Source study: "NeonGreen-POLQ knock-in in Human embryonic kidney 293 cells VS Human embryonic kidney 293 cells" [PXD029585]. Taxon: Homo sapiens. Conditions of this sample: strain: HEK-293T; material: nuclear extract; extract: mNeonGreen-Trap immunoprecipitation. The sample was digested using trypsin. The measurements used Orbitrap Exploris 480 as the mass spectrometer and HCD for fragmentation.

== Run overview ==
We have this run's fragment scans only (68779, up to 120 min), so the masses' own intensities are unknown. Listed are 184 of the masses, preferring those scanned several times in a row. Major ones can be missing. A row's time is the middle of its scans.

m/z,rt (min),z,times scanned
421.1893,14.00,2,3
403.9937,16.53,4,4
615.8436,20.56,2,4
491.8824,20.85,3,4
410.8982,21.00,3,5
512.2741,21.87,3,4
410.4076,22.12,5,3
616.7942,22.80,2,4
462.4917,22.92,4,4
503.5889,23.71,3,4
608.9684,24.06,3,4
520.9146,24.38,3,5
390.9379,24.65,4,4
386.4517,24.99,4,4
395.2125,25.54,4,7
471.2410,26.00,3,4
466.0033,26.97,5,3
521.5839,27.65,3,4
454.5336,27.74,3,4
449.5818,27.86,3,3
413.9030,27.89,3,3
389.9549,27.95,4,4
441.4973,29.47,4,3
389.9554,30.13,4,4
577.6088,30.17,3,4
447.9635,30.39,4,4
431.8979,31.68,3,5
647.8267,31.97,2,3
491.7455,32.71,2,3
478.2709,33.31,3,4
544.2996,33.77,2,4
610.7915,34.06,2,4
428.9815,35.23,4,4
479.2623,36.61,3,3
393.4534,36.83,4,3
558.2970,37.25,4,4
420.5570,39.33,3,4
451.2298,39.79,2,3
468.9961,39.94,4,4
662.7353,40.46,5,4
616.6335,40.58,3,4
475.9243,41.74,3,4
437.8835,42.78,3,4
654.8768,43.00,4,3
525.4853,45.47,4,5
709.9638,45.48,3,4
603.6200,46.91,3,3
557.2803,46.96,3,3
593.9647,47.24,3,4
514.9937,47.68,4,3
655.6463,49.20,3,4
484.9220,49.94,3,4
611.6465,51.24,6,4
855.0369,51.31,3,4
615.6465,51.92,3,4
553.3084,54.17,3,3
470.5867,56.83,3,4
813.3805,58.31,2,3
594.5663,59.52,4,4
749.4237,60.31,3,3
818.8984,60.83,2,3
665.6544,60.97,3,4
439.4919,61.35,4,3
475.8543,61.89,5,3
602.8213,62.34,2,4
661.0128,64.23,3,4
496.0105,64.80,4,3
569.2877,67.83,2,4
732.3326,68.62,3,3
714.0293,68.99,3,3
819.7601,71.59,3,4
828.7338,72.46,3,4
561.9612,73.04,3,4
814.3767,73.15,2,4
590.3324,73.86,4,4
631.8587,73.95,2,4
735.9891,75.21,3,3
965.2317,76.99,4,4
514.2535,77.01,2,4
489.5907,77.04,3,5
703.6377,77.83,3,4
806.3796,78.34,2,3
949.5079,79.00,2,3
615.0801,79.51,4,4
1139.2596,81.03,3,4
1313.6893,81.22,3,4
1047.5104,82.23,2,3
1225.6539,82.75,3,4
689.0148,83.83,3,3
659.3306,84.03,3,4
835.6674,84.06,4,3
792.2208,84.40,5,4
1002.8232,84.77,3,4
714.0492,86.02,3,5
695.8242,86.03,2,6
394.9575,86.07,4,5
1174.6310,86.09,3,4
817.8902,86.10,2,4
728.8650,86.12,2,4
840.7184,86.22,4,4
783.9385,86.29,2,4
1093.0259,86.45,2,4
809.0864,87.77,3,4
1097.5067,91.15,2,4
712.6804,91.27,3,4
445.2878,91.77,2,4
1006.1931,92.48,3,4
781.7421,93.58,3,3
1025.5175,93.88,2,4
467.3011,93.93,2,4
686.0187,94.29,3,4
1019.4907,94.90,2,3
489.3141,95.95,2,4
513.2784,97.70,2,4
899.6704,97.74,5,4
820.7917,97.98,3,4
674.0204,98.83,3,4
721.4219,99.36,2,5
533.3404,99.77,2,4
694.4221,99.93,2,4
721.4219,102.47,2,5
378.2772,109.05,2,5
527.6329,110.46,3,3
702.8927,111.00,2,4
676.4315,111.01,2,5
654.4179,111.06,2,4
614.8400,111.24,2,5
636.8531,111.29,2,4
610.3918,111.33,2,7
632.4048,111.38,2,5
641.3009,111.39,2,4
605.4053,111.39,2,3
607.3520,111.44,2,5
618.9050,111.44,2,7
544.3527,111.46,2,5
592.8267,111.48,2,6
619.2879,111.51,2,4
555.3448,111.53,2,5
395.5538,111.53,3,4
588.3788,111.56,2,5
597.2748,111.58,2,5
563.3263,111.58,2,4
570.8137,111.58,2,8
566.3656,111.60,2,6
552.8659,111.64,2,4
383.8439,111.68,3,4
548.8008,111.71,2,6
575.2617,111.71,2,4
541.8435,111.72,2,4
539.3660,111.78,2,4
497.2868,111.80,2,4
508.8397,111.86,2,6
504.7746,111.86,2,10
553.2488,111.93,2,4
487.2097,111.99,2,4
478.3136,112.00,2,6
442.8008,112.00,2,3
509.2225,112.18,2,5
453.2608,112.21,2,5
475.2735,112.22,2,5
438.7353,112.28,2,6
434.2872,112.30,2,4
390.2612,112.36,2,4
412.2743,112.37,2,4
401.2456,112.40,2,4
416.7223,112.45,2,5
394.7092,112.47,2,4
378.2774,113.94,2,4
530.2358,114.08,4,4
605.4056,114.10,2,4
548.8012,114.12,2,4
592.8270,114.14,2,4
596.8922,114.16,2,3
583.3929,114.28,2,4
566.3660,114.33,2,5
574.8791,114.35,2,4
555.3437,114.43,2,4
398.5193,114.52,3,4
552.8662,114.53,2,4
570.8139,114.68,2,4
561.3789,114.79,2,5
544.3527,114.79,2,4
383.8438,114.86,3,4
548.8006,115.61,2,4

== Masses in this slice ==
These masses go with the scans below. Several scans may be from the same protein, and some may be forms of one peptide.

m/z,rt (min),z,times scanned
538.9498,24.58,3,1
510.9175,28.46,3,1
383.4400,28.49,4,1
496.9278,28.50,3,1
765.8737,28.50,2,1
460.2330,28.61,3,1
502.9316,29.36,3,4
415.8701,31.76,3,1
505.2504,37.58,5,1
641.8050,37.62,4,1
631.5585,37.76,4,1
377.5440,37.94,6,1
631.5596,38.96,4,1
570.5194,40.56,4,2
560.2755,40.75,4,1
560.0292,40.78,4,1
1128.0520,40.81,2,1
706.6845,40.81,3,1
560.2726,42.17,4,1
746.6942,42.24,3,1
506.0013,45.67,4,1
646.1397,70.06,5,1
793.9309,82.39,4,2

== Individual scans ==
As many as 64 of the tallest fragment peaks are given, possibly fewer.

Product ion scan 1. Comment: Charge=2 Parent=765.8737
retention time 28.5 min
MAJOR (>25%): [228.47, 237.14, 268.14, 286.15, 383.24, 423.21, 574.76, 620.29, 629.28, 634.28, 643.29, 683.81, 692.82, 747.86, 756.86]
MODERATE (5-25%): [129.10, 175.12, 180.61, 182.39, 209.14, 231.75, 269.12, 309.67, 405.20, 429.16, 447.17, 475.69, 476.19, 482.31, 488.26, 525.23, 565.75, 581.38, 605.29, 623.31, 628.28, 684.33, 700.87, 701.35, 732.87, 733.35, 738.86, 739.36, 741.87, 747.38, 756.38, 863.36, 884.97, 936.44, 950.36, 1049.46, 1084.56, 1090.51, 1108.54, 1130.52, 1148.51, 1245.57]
Assignments: 383.24 -> y(3), 482.31 -> y(4), 581.38 -> y(5), 1108.54 -> y(10), 1245.57 -> y(11), 623.31 -> y(11)(2+), 701.35 -> y(12)(2+), 286.15 -> b(2), 423.21 -> b(3), 950.36 -> b(8), 475.69 -> b(8)(2+), 525.23 -> b(9)(2+), 1148.51 -> b(10), 574.76 -> b(10)(2+), 643.29 -> b(11)(2+), 692.82 -> b(12)(2+), 129.10 -> y(1)-H2O, 936.44 -> y(8)-H2O, 1090.51 -> y(10)-H2O, 268.14 -> b(2)-H2O, 269.12 -> b(2)-NH3, 405.20 -> b(3)-H2O, 1130.52 -> b(10)-H2O, 565.75 -> b(10)-H2O(2+), 634.28 -> b(11)-H2O(2+), 683.81 -> b(12)-H2O(2+), 756.86 -> p-H2O(2+), 209.14 -> internal VH-CO, 237.14 -> internal VH
Peptide: ERHPGSFDVVHVK and an aluminium ion in place of three protons (+23.958 Da), position not fixed by the fragments
Assignment confidence: fairly high, 90%

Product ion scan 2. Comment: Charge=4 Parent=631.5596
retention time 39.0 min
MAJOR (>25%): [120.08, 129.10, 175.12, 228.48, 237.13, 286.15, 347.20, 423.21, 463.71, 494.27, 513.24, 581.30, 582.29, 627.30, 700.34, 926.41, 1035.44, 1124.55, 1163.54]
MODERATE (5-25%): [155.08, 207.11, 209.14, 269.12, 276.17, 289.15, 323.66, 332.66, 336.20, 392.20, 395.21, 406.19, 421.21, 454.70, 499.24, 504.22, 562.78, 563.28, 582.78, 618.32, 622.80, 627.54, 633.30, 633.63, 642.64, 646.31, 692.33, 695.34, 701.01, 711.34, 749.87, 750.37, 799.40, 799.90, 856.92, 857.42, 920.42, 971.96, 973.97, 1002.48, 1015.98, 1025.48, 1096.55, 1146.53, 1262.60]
Assignments: 175.12 -> y(1), 276.17 -> y(2), 347.20 -> y(3), 494.27 -> y(4), 581.30 -> y(5), 920.42 -> y(9), 1035.44 -> y(10), 1163.54 -> y(11), 1262.60 -> y(12), 700.34 -> y(13)(2+), 749.87 -> y(14)(2+), 799.40 -> y(15)(2+), 856.92 -> y(16)(2+), 973.97 -> y(18)(2+), 1002.48 -> y(19)(2+), 701.01 -> y(20)(3+), 286.15 -> b(2), 423.21 -> b(3), 289.15 -> b(5)(2+), 332.66 -> b(6)(2+), 406.19 -> b(7)(2+), 926.41 -> b(8), 463.71 -> b(8)(2+), 1025.48 -> b(9), 513.24 -> b(9)(2+), 1124.55 -> b(10), 562.78 -> b(10)(2+), 421.21 -> b(11)(3+), 971.96 -> b(18)(2+), 269.12 -> b(2)-NH3, 646.31 -> b(6)-H2O, 323.66 -> b(6)-H2O(2+), 454.70 -> b(8)-H2O(2+), 395.21 -> a(3), 1096.55 -> a(10), 627.30 -> p-NH3(4+), 155.08 -> internal PG, 209.14 -> internal VH-CO, 237.13 -> internal VH, 336.20 -> internal VVH, 120.08 -> F immonium, 799.90 -> y(15)(2+) iso1, 857.42 -> y(16)(2+) iso1
Peptide: ERHPGSFDVVHVKDAN(-nh3)GNSFATR
Assignment confidence: low, 55%
Close rivals: ERHPGSFDVVHVKDANGN(-nh3)SFATR (very low, 15%); anything else (very low, 30%)
Localization is not certain.

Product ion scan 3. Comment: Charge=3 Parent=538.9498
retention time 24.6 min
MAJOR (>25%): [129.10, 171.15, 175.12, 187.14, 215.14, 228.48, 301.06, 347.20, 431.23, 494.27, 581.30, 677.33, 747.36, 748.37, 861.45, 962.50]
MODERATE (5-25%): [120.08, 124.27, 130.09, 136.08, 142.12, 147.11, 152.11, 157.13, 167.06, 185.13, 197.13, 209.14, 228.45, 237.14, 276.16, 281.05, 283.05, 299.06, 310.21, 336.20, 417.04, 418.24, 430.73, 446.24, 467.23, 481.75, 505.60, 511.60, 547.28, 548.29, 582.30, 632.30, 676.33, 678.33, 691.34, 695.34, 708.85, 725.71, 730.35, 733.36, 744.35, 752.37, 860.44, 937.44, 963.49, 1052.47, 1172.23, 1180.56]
Assignments: 175.12 -> y(1), 276.16 -> y(2), 347.20 -> y(3), 494.27 -> y(4), 581.30 -> y(5), 695.34 -> y(6), 752.37 -> y(7), 937.44 -> y(9), 1052.47 -> y(10), 1180.56 -> y(11), 708.85 -> y(13)(2+), 336.20 -> b(3), 677.33 -> y(6)-H2O, 678.33 -> y(6)-NH3, 171.15 -> a(2), 120.08 -> F immonium
Peptide: VVHVKDANGNSFATR
Assignment confidence: high, 99%

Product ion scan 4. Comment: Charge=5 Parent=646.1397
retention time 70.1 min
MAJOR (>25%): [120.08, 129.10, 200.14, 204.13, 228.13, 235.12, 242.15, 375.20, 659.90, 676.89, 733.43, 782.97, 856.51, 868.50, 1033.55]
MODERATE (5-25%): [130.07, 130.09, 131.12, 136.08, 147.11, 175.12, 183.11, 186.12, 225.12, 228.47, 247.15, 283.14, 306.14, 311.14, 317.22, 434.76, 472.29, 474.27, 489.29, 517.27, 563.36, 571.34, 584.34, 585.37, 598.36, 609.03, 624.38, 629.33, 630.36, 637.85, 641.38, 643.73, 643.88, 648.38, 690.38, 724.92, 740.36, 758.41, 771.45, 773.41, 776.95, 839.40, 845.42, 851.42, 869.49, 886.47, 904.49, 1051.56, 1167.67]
Assignments: 147.11 -> y(1), 204.13 -> y(2), 317.22 -> y(3), 563.36 -> y(5), 624.38 -> y(11)(2+), 659.90 -> y(12)(2+), 733.43 -> y(13)(2+), 489.29 -> y(13)(3+), 776.95 -> y(14)(2+), 235.12 -> b(2), 839.40 -> b(8), 129.10 -> y(1)-H2O, 130.09 -> y(1)-NH3, 186.12 -> y(2)-H2O, 724.92 -> y(13)-NH3(2+), 306.14 -> internal SFA, 375.20 -> internal NIF, 474.27 -> internal NIFV, 120.08 -> F immonium
Peptide: HPGSFDVVHVKDANGNSFATRLSNIFVIGK
Assignment confidence: fairly high, 90%

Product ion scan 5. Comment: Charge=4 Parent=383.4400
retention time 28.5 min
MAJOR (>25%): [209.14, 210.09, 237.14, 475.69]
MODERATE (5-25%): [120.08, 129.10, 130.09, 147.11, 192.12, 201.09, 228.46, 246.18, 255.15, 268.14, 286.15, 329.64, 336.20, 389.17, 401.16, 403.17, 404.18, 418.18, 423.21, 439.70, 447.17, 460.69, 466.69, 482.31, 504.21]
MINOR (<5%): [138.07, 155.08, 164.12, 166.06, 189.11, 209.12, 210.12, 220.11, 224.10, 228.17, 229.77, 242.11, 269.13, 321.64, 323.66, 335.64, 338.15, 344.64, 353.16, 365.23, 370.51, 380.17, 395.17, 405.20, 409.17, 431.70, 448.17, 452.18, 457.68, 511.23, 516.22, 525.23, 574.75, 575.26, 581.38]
Same neutral mass as scan 1, at another charge and at about the same time. A modification may sit on another residue here, which would move the fragments between the two sites. The peaks in common include that scan's b(8)(2+), b(9)(2+), y(4) and y(5).
Assignments: 147.11 -> y(1), 246.18 -> y(2), 192.12 -> y(3)(2+), 482.31 -> y(4), 581.38 -> y(5), 447.17 -> b(3), 201.09 -> b(5)(3+), 344.64 -> b(6)(2+), 418.18 -> b(7)(2+), 475.69 -> b(8)(2+), 525.23 -> b(9)(2+), 129.10 -> y(1)-H2O, 130.09 -> y(1)-NH3, 228.17 -> y(2)-H2O, 365.23 -> y(3)-H2O, 335.64 -> b(6)-H2O(2+), 409.17 -> b(7)-H2O(2+), 466.69 -> b(8)-H2O(2+), 516.22 -> b(9)-H2O(2+), 224.10 -> internal PGS-H2O, 242.11 -> internal PGS, 336.20 -> internal VVH, 504.21 -> internal PGSFD, 120.08 -> F immonium
Peptide: ERHPGSFDVVHVK with an aluminium ion in place of three protons (+23.958 Da) (unlocalised)
Assignment confidence: fairly high, 90%

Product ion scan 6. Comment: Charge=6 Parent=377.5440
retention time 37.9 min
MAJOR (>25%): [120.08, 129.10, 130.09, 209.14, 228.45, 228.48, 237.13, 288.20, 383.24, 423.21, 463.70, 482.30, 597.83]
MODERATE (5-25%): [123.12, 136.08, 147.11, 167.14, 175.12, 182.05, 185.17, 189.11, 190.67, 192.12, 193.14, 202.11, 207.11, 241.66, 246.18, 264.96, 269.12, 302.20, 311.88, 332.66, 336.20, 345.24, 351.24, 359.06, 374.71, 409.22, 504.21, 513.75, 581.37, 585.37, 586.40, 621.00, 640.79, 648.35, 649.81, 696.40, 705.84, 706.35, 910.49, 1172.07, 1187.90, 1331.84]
Against scan 1, the neutral mass is about 729.49 Da heavier. The peaks in common include that scan's y(3), y(4) and y(5).
Assignments: 147.11 -> y(1), 246.18 -> y(2), 383.24 -> y(3), 192.12 -> y(3)(2+), 482.30 -> y(4), 241.66 -> y(4)(2+), 581.37 -> y(5), 696.40 -> y(6), 129.10 -> y(1)-H2O, 130.09 -> y(1)-NH3, 374.71 -> p-NH3(6+), 336.20 -> internal VVH, 423.21 -> internal ERH, 120.08 -> F immonium
Peptide: IGVITNRERHPGSFDVVHVK
Assignment confidence: fairly high, 90%

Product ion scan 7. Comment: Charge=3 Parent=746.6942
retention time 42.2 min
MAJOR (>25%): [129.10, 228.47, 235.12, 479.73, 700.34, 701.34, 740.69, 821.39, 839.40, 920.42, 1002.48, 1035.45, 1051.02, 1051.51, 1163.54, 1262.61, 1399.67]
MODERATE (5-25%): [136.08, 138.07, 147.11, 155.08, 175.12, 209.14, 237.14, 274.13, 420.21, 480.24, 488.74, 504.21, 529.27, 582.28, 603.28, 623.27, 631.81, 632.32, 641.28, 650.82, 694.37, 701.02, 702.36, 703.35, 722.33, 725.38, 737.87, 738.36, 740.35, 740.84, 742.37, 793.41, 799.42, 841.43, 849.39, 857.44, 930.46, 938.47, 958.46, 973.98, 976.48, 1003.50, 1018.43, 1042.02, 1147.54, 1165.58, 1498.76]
Assignments: 175.12 -> y(1), 849.39 -> y(8), 920.42 -> y(9), 1035.45 -> y(10), 1163.54 -> y(11), 582.28 -> y(11)(2+), 1262.61 -> y(12), 631.81 -> y(12)(2+), 1399.67 -> y(13), 700.34 -> y(13)(2+), 1498.76 -> y(14), 799.42 -> y(15)(2+), 930.46 -> y(17)(2+), 973.98 -> y(18)(2+), 1002.48 -> y(19)(2+), 1051.02 -> y(20)(2+), 235.12 -> b(2), 839.40 -> b(8), 420.21 -> b(8)(2+), 976.48 -> b(9), 488.74 -> b(9)(2+), 1018.43 -> y(10)-NH3, 1042.02 -> y(20)-H2O(2+), 274.13 -> b(3)-H2O, 623.27 -> b(6)-H2O, 722.33 -> b(7)-H2O, 821.39 -> b(8)-H2O, 958.46 -> b(9)-H2O, 479.73 -> b(9)-H2O(2+), 529.27 -> b(10)-H2O(2+), 650.82 -> b(12)-H2O(2+), 740.69 -> p-H2O(3+), 155.08 -> internal PG, 209.14 -> internal VH-CO, 237.14 -> internal VH, 504.21 -> internal PGSFD, 603.28 -> internal PGSFDV
Peptide: HPGSFDVVHVKDANGN(-nh3)SFATR
Assignment confidence: very low, 35%
Close rivals: HPGSFDVVHVKDAN(-nh3)GNSFATR (very low, 35%); anything else (very low, 30%)
Localization is not certain.

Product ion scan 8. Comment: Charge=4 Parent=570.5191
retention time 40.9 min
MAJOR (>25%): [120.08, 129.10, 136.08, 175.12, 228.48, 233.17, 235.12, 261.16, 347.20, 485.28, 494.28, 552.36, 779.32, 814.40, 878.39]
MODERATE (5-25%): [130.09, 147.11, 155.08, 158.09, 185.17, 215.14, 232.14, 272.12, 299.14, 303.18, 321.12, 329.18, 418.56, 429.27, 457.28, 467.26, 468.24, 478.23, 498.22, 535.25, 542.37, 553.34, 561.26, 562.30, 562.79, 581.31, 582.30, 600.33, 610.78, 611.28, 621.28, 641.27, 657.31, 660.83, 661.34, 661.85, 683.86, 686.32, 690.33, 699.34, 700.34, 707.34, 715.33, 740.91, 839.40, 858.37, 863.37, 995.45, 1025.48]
Assignments: 175.12 -> y(1), 347.20 -> y(3), 494.28 -> y(4), 581.31 -> y(5), 235.12 -> b(2), 863.37 -> b(8), 707.34 -> b(13)(2+), 158.09 -> y(1)-NH3, 700.34 -> y(13)-NH3(2+), 120.08 -> F immonium
Peptide: HPGSFDVVHVKDANGNSFATR with an aluminium ion in place of three protons (+23.958 Da) (unlocalised)
Assignment confidence: low, 40%
Close rivals: anything else (low, 60%)

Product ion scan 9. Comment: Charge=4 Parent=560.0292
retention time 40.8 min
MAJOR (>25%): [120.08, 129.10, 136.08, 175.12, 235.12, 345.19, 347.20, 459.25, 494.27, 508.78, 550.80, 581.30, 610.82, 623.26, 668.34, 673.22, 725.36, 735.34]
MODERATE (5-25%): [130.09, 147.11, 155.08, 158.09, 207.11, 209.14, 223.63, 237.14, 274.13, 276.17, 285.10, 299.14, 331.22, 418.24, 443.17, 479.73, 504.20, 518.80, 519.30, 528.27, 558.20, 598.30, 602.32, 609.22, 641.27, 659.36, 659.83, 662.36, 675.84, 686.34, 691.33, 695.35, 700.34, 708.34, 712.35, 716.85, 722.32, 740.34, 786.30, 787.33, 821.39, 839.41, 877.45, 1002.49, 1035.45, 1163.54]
Compared with scan 3, this peptide measures about 622.26 Da heavier. Recurring here: that scan's y(1), y(2), y(3), y(4), y(5) and y(6).
Assignments: 175.12 -> y(1), 276.17 -> y(2), 347.20 -> y(3), 494.27 -> y(4), 581.30 -> y(5), 695.35 -> y(6), 668.34 -> y(19)(3+), 235.12 -> b(2), 641.27 -> b(6), 740.34 -> b(7), 839.41 -> b(8), 602.32 -> b(11)(2+), 686.34 -> b(13)(2+), 158.09 -> y(1)-NH3, 735.34 -> y(7)-NH3, 691.33 -> y(13)-NH3(2+), 274.13 -> b(3)-H2O, 623.26 -> b(6)-H2O, 722.32 -> b(7)-H2O, 821.39 -> b(8)-H2O, 479.73 -> b(9)-H2O(2+), 155.08 -> internal PG, 209.14 -> internal VH-CO, 237.14 -> internal VH, 120.08 -> F immonium
Peptide: HPGSFDVVHVKD(-h2o)ANGNSFATR
Assignment confidence: low, 55%
Close rivals: anything else (low, 45%)

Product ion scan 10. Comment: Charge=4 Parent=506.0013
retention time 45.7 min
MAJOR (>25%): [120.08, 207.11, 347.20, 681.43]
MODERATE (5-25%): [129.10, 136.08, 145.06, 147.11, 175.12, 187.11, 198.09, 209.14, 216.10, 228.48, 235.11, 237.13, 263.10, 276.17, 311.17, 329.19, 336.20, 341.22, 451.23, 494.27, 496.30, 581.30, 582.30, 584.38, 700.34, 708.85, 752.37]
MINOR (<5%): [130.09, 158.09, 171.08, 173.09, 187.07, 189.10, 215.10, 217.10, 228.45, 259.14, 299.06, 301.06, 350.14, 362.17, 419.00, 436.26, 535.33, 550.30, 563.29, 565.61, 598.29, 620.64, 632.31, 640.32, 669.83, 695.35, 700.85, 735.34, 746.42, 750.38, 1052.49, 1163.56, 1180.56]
Against scan 3, the neutral mass is about 406.15 Da heavier. Shared peaks include that scan's y(1), y(2), y(3), y(4), y(5), y(6), y(7) and y(13)(2+).
Assignments: 175.12 -> y(1), 276.17 -> y(2), 347.20 -> y(3), 494.27 -> y(4), 581.30 -> y(5), 695.35 -> y(6), 752.37 -> y(7), 640.32 -> y(12)(2+), 708.85 -> y(13)(2+), 145.06 -> b(2), 158.09 -> y(1)-NH3, 259.14 -> y(2)-NH3, 563.29 -> y(5)-H2O, 735.34 -> y(7)-NH3, 700.34 -> y(13)-NH3(2+), 173.09 -> internal AT, 187.07 -> internal DA, 187.11 -> internal DV-CO, 207.11 -> internal SF-CO, 209.14 -> internal VH-CO, 215.10 -> internal DV, 217.10 -> internal SF-H2O, 235.11 -> internal SF, 237.13 -> internal VH, 263.10 -> internal FD, 336.20 -> internal VVH, 350.14 -> internal SFD, 362.17 -> internal FDV, 451.23 -> internal DVVH, 120.08 -> F immonium
Peptide: GSFDVVHVKDANGNSFATR
Assignment confidence: high, 99%

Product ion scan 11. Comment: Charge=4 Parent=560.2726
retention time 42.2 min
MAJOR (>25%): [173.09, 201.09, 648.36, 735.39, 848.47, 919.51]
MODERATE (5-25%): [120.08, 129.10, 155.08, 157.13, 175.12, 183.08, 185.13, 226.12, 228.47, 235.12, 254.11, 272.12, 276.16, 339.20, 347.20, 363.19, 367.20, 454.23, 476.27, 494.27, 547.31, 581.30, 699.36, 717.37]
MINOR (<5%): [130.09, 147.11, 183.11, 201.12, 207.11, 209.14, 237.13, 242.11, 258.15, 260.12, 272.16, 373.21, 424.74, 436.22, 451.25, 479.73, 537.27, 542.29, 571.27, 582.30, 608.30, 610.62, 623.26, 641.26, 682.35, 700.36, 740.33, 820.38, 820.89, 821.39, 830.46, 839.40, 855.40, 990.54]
Assignments: 175.12 -> y(1), 276.16 -> y(2), 347.20 -> y(3), 494.27 -> y(4), 581.30 -> y(5), 235.12 -> b(2), 641.26 -> b(6), 740.33 -> b(7), 839.40 -> b(8), 623.26 -> b(6)-H2O, 821.39 -> b(8)-H2O, 479.73 -> b(9)-H2O(2+), 820.38 -> b(16)-H2O(2+), 120.08 -> F immonium
Peptide: HPGSFDVVHVKDAN(-nh3)GNSFATR
Assignment confidence: very low, 20%
Close rivals: HPGSFDVVHVKDANGN(-nh3)SFATR (very low, 20%); anything else (low, 60%)
Localization is not certain.

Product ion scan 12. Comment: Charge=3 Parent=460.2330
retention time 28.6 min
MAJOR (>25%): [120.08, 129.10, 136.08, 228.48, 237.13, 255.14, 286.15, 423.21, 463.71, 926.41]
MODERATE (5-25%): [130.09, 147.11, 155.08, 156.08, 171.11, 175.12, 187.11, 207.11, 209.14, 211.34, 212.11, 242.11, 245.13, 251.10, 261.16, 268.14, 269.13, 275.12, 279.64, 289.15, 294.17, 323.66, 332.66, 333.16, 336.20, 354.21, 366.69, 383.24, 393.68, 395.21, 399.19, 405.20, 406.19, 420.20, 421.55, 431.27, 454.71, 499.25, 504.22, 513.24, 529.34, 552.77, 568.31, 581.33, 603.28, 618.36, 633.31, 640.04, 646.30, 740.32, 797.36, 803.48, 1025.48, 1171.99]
Assignments: 255.14 -> y(2), 354.21 -> y(3), 568.31 -> y(5), 286.15 -> b(2), 423.21 -> b(3), 212.11 -> b(3)(2+), 289.15 -> b(5)(2+), 332.66 -> b(6)(2+), 926.41 -> b(8), 463.71 -> b(8)(2+), 1025.48 -> b(9), 513.24 -> b(9)(2+), 237.13 -> y(2)-H2O, 336.20 -> y(3)-H2O, 268.14 -> b(2)-H2O, 269.13 -> b(2)-NH3, 405.20 -> b(3)-H2O, 646.30 -> b(6)-H2O, 323.66 -> b(6)-H2O(2+), 454.71 -> b(8)-H2O(2+), 395.21 -> a(3), 155.08 -> internal PG, 242.11 -> internal PGS, 294.17 -> internal RH, 120.08 -> F immonium
Peptide: ERHPGSFDVVHV
Assignment confidence: high, 99%

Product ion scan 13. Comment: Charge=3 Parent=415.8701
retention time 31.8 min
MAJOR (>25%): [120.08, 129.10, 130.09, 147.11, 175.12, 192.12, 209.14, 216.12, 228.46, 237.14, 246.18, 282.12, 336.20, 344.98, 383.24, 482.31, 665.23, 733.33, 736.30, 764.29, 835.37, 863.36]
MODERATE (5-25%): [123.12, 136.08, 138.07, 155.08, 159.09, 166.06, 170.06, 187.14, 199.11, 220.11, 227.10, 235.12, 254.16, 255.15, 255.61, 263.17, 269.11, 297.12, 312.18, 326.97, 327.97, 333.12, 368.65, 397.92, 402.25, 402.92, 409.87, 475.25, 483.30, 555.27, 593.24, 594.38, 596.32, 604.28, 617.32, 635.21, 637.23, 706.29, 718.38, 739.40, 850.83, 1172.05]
Against scan 5, this peptide measures about 285.14 Da lighter. Recurring here: scan 5's y(1), y(2), y(3)(2+) and y(4). Shifted by that mass, divided by the ion's charge: scan 5's b(8)(2+) to 333.12 (b(6)(2+) here).
Assignments: 147.11 -> y(1), 246.18 -> y(2), 383.24 -> y(3), 192.12 -> y(3)(2+), 482.31 -> y(4), 235.12 -> b(2), 665.23 -> b(6), 333.12 -> b(6)(2+), 764.29 -> b(7), 863.36 -> b(8), 129.10 -> y(1)-H2O, 130.09 -> y(1)-NH3, 637.23 -> a(6), 736.30 -> a(7), 835.37 -> a(8), 409.87 -> p-H2O(3+), 336.20 -> internal VVH, 120.08 -> F immonium
Peptide: HPGSFDVVHVK with an aluminium ion in place of three protons (+23.958 Da) (unlocalised)
Assignment confidence: fairly high, 90%

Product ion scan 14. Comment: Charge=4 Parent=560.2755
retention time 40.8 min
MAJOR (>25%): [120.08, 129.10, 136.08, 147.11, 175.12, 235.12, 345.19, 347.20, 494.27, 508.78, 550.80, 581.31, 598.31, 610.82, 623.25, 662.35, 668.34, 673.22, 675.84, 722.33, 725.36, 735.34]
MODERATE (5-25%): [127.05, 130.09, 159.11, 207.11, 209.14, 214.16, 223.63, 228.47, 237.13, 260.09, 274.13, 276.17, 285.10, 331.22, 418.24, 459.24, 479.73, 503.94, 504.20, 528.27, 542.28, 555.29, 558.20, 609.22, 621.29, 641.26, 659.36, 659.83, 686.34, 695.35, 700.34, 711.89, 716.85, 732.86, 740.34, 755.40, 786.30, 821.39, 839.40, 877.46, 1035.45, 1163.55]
Relative to scan 10, this peptide measures about 217.10 Da heavier. Shared peaks include scan 10's y(1), y(2), y(3), y(4) and y(5).
Assignments: 175.12 -> y(1), 276.17 -> y(2), 347.20 -> y(3), 494.27 -> y(4), 581.31 -> y(5), 735.34 -> y(7), 1035.45 -> y(10), 1163.55 -> y(11), 700.34 -> y(13)(2+), 235.12 -> b(2), 641.26 -> b(6), 740.34 -> b(7), 839.40 -> b(8), 659.83 -> b(12)(2+), 695.35 -> b(13)(2+), 274.13 -> b(3)-H2O, 623.25 -> b(6)-H2O, 722.33 -> b(7)-H2O, 821.39 -> b(8)-H2O, 479.73 -> b(9)-H2O(2+), 686.34 -> b(13)-H2O(2+), 120.08 -> F immonium
Peptide: HPGSFDVVHVKDANGN(-nh3)SFATR
Assignment confidence: low, 50%
Close rivals: HPGSFDVVHVKDAN(-nh3)GNSFATR (very low, 20%); anything else (very low, 30%)
Localization is not certain.

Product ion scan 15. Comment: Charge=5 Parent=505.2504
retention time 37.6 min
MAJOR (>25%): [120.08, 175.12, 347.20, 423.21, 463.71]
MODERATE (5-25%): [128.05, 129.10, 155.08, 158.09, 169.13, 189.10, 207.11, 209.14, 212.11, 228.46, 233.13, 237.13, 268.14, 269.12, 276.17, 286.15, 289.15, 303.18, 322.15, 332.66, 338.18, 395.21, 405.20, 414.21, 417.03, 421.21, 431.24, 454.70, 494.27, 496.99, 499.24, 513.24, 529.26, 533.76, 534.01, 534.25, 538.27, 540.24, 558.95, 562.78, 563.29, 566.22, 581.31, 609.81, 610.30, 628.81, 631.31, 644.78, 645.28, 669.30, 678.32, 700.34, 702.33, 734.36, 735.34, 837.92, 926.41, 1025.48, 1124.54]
Relative to scan 10, this peptide measures about 501.24 Da heavier. Recurring here: scan 10's y(1), y(2), y(3) and y(4).
Assignments: 175.12 -> y(1), 276.17 -> y(2), 347.20 -> y(3), 494.27 -> y(4), 734.36 -> y(7), 286.15 -> b(2), 423.21 -> b(3), 212.11 -> b(3)(2+), 289.15 -> b(5)(2+), 332.66 -> b(6)(2+), 926.41 -> b(8), 463.71 -> b(8)(2+), 1025.48 -> b(9), 513.24 -> b(9)(2+), 1124.54 -> b(10), 562.78 -> b(10)(2+), 631.31 -> b(11)(2+), 421.21 -> b(11)(3+), 837.92 -> b(15)(2+), 558.95 -> b(15)(3+), 158.09 -> y(1)-NH3, 268.14 -> b(2)-H2O, 269.12 -> b(2)-NH3, 405.20 -> b(3)-H2O, 454.70 -> b(8)-H2O(2+), 395.21 -> a(3), 155.08 -> internal PG, 209.14 -> internal VH-CO, 237.13 -> internal VH, 120.08 -> F immonium
Peptide: ERHPGSFDVVHVKDANGNS(-h2o)FATR
Assignment confidence: low, 55%
Close rivals: ERHPGSFDVVHVKD(-h2o)ANGNSFATR (very low, 15%); anything else (very low, 30%)
Localization is not certain.

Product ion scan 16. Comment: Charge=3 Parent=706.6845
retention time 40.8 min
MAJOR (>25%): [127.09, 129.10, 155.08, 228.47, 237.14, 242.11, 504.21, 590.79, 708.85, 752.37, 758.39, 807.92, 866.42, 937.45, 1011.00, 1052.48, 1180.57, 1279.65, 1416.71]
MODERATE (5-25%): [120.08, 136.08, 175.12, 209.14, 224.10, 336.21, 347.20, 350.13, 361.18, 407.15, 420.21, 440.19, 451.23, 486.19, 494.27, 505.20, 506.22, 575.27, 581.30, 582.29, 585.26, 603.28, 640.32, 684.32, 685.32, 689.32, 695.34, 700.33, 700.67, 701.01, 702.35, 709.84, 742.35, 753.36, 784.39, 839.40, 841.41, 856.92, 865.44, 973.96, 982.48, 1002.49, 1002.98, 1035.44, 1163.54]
Compared with scan 10, this peptide measures about 97.06 Da heavier. The peaks in common include scan 10's y(1), y(3), y(4), y(5), y(6), y(7), y(12)(2+) and y(13)(2+). Moved by the same mass: that scan's b(2) to 242.11 (b(3) here).
Assignments: 175.12 -> y(1), 347.20 -> y(3), 494.27 -> y(4), 581.30 -> y(5), 695.34 -> y(6), 752.37 -> y(7), 866.42 -> y(8), 937.45 -> y(9), 1052.48 -> y(10), 1180.57 -> y(11), 590.79 -> y(11)(2+), 1279.65 -> y(12), 640.32 -> y(12)(2+), 1416.71 -> y(13), 708.85 -> y(13)(2+), 758.39 -> y(14)(2+), 807.92 -> y(15)(2+), 865.44 -> y(16)(2+), 982.48 -> y(18)(2+), 1011.00 -> y(19)(2+), 155.08 -> b(2), 242.11 -> b(3), 504.21 -> b(5), 603.28 -> b(6), 702.35 -> b(7), 839.40 -> b(8), 420.21 -> b(8)(2+), 1035.44 -> y(10)-NH3, 1163.54 -> y(11)-NH3, 856.92 -> y(16)-NH3(2+), 973.96 -> y(18)-NH3(2+), 1002.49 -> y(19)-NH3(2+), 224.10 -> b(3)-H2O, 486.19 -> b(5)-H2O, 585.26 -> b(6)-H2O, 582.29 -> b(11)-H2O(2+), 127.09 -> a(2), 700.67 -> p-H2O(3+), 701.01 -> p-NH3(3+), 209.14 -> internal VH-CO, 237.14 -> internal VH, 336.21 -> internal VVH, 350.13 -> internal SFD, 407.15 -> internal GSFD, 120.08 -> F immonium
Peptide: PGSFDVVHVKDANGNSFATR
Assignment confidence: high, 99%

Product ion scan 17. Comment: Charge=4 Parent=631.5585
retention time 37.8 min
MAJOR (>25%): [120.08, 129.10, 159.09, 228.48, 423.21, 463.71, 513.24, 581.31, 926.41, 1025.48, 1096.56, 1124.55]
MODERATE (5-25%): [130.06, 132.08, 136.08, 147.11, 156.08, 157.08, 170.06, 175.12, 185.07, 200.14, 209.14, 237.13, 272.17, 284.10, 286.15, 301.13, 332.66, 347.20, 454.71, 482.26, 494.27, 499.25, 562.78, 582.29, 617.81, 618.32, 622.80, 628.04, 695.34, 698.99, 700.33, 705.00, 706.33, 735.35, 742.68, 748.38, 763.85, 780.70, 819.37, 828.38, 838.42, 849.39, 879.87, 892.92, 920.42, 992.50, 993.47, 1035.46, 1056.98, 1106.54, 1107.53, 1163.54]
Compared with scan 16, the neutral mass is about 405.17 Da heavier. Shared peaks include scan 16's y(1), y(3), y(4) and y(5).
Assignments: 175.12 -> y(1), 347.20 -> y(3), 494.27 -> y(4), 581.31 -> y(5), 735.35 -> y(7), 849.39 -> y(8), 920.42 -> y(9), 1035.46 -> y(10), 1163.54 -> y(11), 700.33 -> y(13)(2+), 286.15 -> b(2), 423.21 -> b(3), 332.66 -> b(6)(2+), 926.41 -> b(8), 463.71 -> b(8)(2+), 1025.48 -> b(9), 513.24 -> b(9)(2+), 1124.55 -> b(10), 562.78 -> b(10)(2+), 993.47 -> y(19)-H2O(2+), 454.71 -> b(8)-H2O(2+), 1106.54 -> b(10)-H2O, 1107.53 -> b(10)-NH3, 622.80 -> b(11)-NH3(2+), 1096.56 -> a(10), 209.14 -> internal VH-CO, 237.13 -> internal VH, 120.08 -> F immonium
Peptide: ERHPGSFDVVHVKDANGN(-nh3)SFATR
Assignment confidence: low, 60%
Close rivals: ERHPGSFDVVHVKDAN(-nh3)GNSFATR (very low, 10%); anything else (very low, 30%)
Localization is not certain.

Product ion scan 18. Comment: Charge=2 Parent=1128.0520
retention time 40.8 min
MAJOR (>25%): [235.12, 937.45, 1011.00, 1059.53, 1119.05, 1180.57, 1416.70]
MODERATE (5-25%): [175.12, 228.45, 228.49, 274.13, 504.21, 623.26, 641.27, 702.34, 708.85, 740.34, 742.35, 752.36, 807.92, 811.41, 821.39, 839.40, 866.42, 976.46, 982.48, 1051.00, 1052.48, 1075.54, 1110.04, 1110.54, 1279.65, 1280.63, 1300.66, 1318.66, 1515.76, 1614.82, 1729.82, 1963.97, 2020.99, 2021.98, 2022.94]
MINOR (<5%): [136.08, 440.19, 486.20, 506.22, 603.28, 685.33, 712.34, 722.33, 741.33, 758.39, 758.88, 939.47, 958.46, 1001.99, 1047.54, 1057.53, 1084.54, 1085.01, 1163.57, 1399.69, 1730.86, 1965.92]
Relative to scan 16, the neutral mass is about 137.06 Da heavier. Shared peaks include scan 16's y(11), y(12), y(13), y(13)(2+), y(14)(2+), y(15)(2+), y(18)(2+) and y(19)(2+). Moved by the same mass: that scan's b(5) to 641.27 (b(6) here), b(6) to 740.34 (b(7) here), b(7) to 839.40 (b(8) here), b(8) to 976.46 (b(9) here).
Assignments: 175.12 -> y(1), 752.36 -> y(7), 866.42 -> y(8), 937.45 -> y(9), 1052.48 -> y(10), 1180.57 -> y(11), 1279.65 -> y(12), 1416.70 -> y(13), 708.85 -> y(13)(2+), 1515.76 -> y(14), 758.39 -> y(14)(2+), 1614.82 -> y(15), 807.92 -> y(15)(2+), 1963.97 -> y(18), 982.48 -> y(18)(2+), 2020.99 -> y(19), 1011.00 -> y(19)(2+), 1059.53 -> y(20)(2+), 235.12 -> b(2), 641.27 -> b(6), 740.34 -> b(7), 839.40 -> b(8), 976.46 -> b(9), 1075.54 -> b(10), 1318.66 -> b(12), 1399.69 -> y(13)-NH3, 1001.99 -> y(19)-H2O(2+), 1051.00 -> y(20)-NH3(2+), 274.13 -> b(3)-H2O, 623.26 -> b(6)-H2O, 722.33 -> b(7)-H2O, 821.39 -> b(8)-H2O, 958.46 -> b(9)-H2O, 1057.53 -> b(10)-H2O, 1300.66 -> b(12)-H2O, 712.34 -> a(7), 811.41 -> a(8), 1047.54 -> a(10), 1119.05 -> p-H2O(2+), 504.21 -> internal PGSFD, 603.28 -> internal PGSFDV, 2021.98 -> y(19) iso1
Peptide: HPGSFDVVHVKDANGNSFATR
Assignment confidence: high, 99%

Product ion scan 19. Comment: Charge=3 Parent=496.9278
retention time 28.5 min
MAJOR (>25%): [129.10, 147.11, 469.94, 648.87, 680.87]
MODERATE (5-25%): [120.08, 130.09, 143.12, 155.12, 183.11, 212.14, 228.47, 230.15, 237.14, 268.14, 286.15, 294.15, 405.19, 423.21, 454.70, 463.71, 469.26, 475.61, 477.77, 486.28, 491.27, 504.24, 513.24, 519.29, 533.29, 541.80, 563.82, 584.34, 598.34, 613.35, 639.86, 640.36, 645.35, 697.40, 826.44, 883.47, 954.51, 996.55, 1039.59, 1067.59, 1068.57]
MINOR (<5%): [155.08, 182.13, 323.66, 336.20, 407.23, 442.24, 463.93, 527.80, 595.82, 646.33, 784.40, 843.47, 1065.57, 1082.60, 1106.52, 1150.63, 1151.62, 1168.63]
Compared with scan 5, the neutral mass is about 41.97 Da lighter. Recurring here: that scan's y(1). Moved by the same mass, divided by the ion's charge: scan 5's b(6)(2+) to 323.66, b(8)(2+) to 454.70, b(9)(2+) to 504.24.
Assignments: 147.11 -> y(1), 843.47 -> y(7), 286.15 -> b(2), 423.21 -> b(3), 323.66 -> b(6)(2+), 454.70 -> b(8)(2+), 504.24 -> b(9)(2+), 1106.52 -> b(10), 129.10 -> y(1)-H2O, 130.09 -> y(1)-NH3, 826.44 -> y(7)-NH3, 268.14 -> b(2)-H2O, 405.19 -> b(3)-H2O, 120.08 -> F immonium
Peptide: ERHPGS(-h2o)FDVVHVK
Assignment confidence: medium, 80%
Close rivals: anything else (very low, 20%)

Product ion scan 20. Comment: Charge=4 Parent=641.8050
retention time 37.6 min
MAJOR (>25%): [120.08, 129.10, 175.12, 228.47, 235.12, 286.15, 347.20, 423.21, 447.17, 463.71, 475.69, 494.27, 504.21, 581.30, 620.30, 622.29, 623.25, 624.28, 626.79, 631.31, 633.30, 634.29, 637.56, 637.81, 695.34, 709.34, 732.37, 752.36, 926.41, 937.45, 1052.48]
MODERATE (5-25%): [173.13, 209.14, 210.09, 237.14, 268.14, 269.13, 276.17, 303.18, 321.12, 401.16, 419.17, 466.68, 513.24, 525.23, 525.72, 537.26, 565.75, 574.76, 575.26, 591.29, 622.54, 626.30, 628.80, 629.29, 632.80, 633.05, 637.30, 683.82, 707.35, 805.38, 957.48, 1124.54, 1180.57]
Assignments: no ion series assigned
Peptide: unidentified

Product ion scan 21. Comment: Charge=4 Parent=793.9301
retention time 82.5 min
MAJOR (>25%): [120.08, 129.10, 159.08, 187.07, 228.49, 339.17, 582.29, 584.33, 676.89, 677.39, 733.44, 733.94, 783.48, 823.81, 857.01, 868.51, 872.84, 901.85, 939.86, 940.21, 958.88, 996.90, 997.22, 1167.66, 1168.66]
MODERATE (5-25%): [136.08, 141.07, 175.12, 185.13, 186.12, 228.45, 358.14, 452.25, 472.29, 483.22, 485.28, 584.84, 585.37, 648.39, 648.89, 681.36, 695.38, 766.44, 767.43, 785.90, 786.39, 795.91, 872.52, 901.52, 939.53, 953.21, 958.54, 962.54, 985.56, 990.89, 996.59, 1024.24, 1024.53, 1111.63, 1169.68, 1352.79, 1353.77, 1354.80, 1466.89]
Assignments: 175.12 -> y(1), 472.29 -> y(4), 585.37 -> y(5), 868.51 -> y(7), 996.59 -> y(8), 1167.66 -> y(10), 584.33 -> y(10)(2+), 648.39 -> y(11)(2+), 1352.79 -> y(12), 676.89 -> y(12)(2+), 733.44 -> y(13)(2+), 187.07 -> b(2), 358.14 -> b(4), 159.08 -> a(2), 120.08 -> F immonium, 648.89 -> y(11)(2+) iso1, 1168.66 -> y(10) iso1
Peptide: DANGNSFATRLSNIFVIGKGNKPWISLPR
Assignment confidence: fairly high, 90%

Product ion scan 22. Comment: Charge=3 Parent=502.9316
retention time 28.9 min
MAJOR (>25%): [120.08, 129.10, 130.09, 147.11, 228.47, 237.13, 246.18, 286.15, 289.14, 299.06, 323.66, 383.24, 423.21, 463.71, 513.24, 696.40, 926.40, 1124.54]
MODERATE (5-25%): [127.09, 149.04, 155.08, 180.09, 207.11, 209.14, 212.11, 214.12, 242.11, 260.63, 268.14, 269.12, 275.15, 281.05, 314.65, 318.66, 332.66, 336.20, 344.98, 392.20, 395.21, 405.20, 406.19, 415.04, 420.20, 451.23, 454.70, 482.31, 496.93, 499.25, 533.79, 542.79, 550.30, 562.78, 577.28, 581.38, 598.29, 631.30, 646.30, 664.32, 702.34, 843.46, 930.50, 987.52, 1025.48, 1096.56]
Against scan 5, the neutral mass is about 23.96 Da lighter. Recurring here: that scan's y(1), y(2), y(4) and y(5). Moved by the same mass, divided by the ion's charge: that scan's b(3) to 423.21, b(6)(2+) to 332.66, b(8)(2+) to 463.71, b(9)(2+) to 513.24.
Assignments: 147.11 -> y(1), 246.18 -> y(2), 383.24 -> y(3), 482.31 -> y(4), 581.38 -> y(5), 696.40 -> y(6), 843.46 -> y(7), 930.50 -> y(8), 987.52 -> y(9), 542.79 -> y(10)(2+), 286.15 -> b(2), 423.21 -> b(3), 212.11 -> b(3)(2+), 260.63 -> b(4)(2+), 577.28 -> b(5), 289.14 -> b(5)(2+), 664.32 -> b(6), 332.66 -> b(6)(2+), 926.40 -> b(8), 463.71 -> b(8)(2+), 1025.48 -> b(9), 513.24 -> b(9)(2+), 1124.54 -> b(10), 562.78 -> b(10)(2+), 631.30 -> b(11)(2+), 129.10 -> y(1)-H2O, 130.09 -> y(1)-NH3, 533.79 -> y(10)-H2O(2+), 268.14 -> b(2)-H2O, 269.12 -> b(2)-NH3, 405.20 -> b(3)-H2O, 406.19 -> b(3)-NH3, 646.30 -> b(6)-H2O, 323.66 -> b(6)-H2O(2+), 454.70 -> b(8)-H2O(2+), 395.21 -> a(3), 1096.56 -> a(10), 496.93 -> p-H2O(3+), 127.09 -> internal PG-CO, 155.08 -> internal PG, 209.14 -> internal VH-CO, 237.13 -> internal VH, 242.11 -> internal PGS, 336.20 -> internal VVH, 451.23 -> internal DVVH, 120.08 -> F immonium
Peptide: ERHPGSFDVVHVK
Assignment confidence: high, 99%

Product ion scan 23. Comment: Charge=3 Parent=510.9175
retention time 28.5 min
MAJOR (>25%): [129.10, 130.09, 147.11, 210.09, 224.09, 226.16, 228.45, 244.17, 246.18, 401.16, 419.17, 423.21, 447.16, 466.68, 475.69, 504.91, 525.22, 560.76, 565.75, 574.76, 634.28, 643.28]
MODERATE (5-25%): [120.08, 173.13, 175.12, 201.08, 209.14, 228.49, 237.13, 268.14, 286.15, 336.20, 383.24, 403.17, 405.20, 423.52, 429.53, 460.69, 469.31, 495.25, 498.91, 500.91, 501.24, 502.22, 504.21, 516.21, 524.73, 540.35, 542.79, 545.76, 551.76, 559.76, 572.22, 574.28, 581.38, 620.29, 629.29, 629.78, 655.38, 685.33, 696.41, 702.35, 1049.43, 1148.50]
The same neutral mass as scan 5, at another charge and at about the same time. Recurring here: scan 5's b(3), b(8)(2+), b(9)(2+), y(1), y(2) and y(5).
Assignments: 147.11 -> y(1), 246.18 -> y(2), 383.24 -> y(3), 581.38 -> y(5), 696.41 -> y(6), 542.79 -> y(10)(2+), 447.16 -> b(3), 224.09 -> b(3)(2+), 475.69 -> b(8)(2+), 1049.43 -> b(9), 525.22 -> b(9)(2+), 1148.50 -> b(10), 574.76 -> b(10)(2+), 643.28 -> b(11)(2+), 129.10 -> y(1)-H2O, 130.09 -> y(1)-NH3, 466.68 -> b(8)-H2O(2+), 516.21 -> b(9)-H2O(2+), 565.75 -> b(10)-H2O(2+), 634.28 -> b(11)-H2O(2+), 419.17 -> a(3), 504.91 -> p-H2O(3+), 209.14 -> internal VH-CO, 237.13 -> internal VH, 336.20 -> internal VVH, 504.21 -> internal PGSFD, 120.08 -> F immonium
Peptide: ERHPGSFDVVHVK with an aluminium ion in place of three protons (+23.958 Da); the site is not settled
Assignment confidence: fairly high, 90%

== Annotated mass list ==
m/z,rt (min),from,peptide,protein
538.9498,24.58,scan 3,VVHVKDANGNSFATR,RPS4X (or a close relative)
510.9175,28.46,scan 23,ERHPGSFDVVHVK with an aluminium ion in place of three protons (+23.958 Da); the site is not settled,RPS4X (or a close relative)
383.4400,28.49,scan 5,"ERHPGSFDVVHVK, carrying an aluminium ion in place of three protons (+23.958 Da) at an undetermined site",RPS4X (or a close relative)
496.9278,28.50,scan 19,ERHPGS(-h2o)FDVVHVK (uncertain),"RPS4X (or a close relative), if the peptide is right"
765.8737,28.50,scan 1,ERHPGSFDVVHVK with an aluminium ion in place of three protons (+23.958 Da) (unlocalised),RPS4X (or a close relative)
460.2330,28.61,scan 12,ERHPGSFDVVHV,RPS4X (or a close relative)
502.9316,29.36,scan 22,ERHPGSFDVVHVK,RPS4X (or a close relative)
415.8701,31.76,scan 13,"HPGSFDVVHVK and an aluminium ion in place of three protons (+23.958 Da), position not fixed by the fragments",RPS4X (or a close relative)
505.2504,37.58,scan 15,ERHPGSFDVVHVKDANGNS(-h2o)FATR (uncertain),"RPS4X (or a close relative), if the peptide is right"
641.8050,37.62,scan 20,unassigned,-
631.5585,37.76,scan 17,ERHPGSFDVVHVKDANGN(-nh3)SFATR (uncertain),"RPS4X (or a close relative), if the peptide is right"
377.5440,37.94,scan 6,IGVITNRERHPGSFDVVHVK,RPS4X
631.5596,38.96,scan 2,ERHPGSFDVVHVKDAN(-nh3)GNSFATR (uncertain),"RPS4X (or a close relative), if the peptide is right"
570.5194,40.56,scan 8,"HPGSFDVVHVKDANGNSFATR, carrying an aluminium ion in place of three protons (+23.958 Da) at an undetermined site (only a guess)","RPS4X (or a close relative), if the peptide is right"
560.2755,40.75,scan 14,HPGSFDVVHVKDANGN(-nh3)SFATR (uncertain),"RPS4X (or a close relative), if the peptide is right"
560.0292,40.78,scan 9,HPGSFDVVHVKD(-h2o)ANGNSFATR (uncertain),"RPS4X (or a close relative), if the peptide is right"
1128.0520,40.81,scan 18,HPGSFDVVHVKDANGNSFATR,RPS4X (or a close relative)
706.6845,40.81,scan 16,PGSFDVVHVKDANGNSFATR,RPS4X (or a close relative)
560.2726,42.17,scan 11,HPGSFDVVHVKDAN(-nh3)GNSFATR (only a guess),"RPS4X (or a close relative), if the peptide is right"
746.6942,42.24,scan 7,HPGSFDVVHVKDANGN(-nh3)SFATR (only a guess),"RPS4X (or a close relative), if the peptide is right"
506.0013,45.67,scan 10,GSFDVVHVKDANGNSFATR,RPS4X (or a close relative)
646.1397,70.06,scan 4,HPGSFDVVHVKDANGNSFATRLSNIFVIGK,RPS4X
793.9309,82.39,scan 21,DANGNSFATRLSNIFVIGKGNKPWISLPR,RPS4X

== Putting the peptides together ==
- Scans 1, 3, 4, 5, 6, 10, 12, 13, 16, 18, 21, 22 and 23: 10 peptides of Small ribosomal subunit protein eS4, X isoform (RPS4X, P62701). These scans cover residues 192-240 of its 263 residues. 7 of the peptides could also come from a close relative. Scans 2, 7, 8, 9, 11, 14, 15, 17 and 19 may belong here too.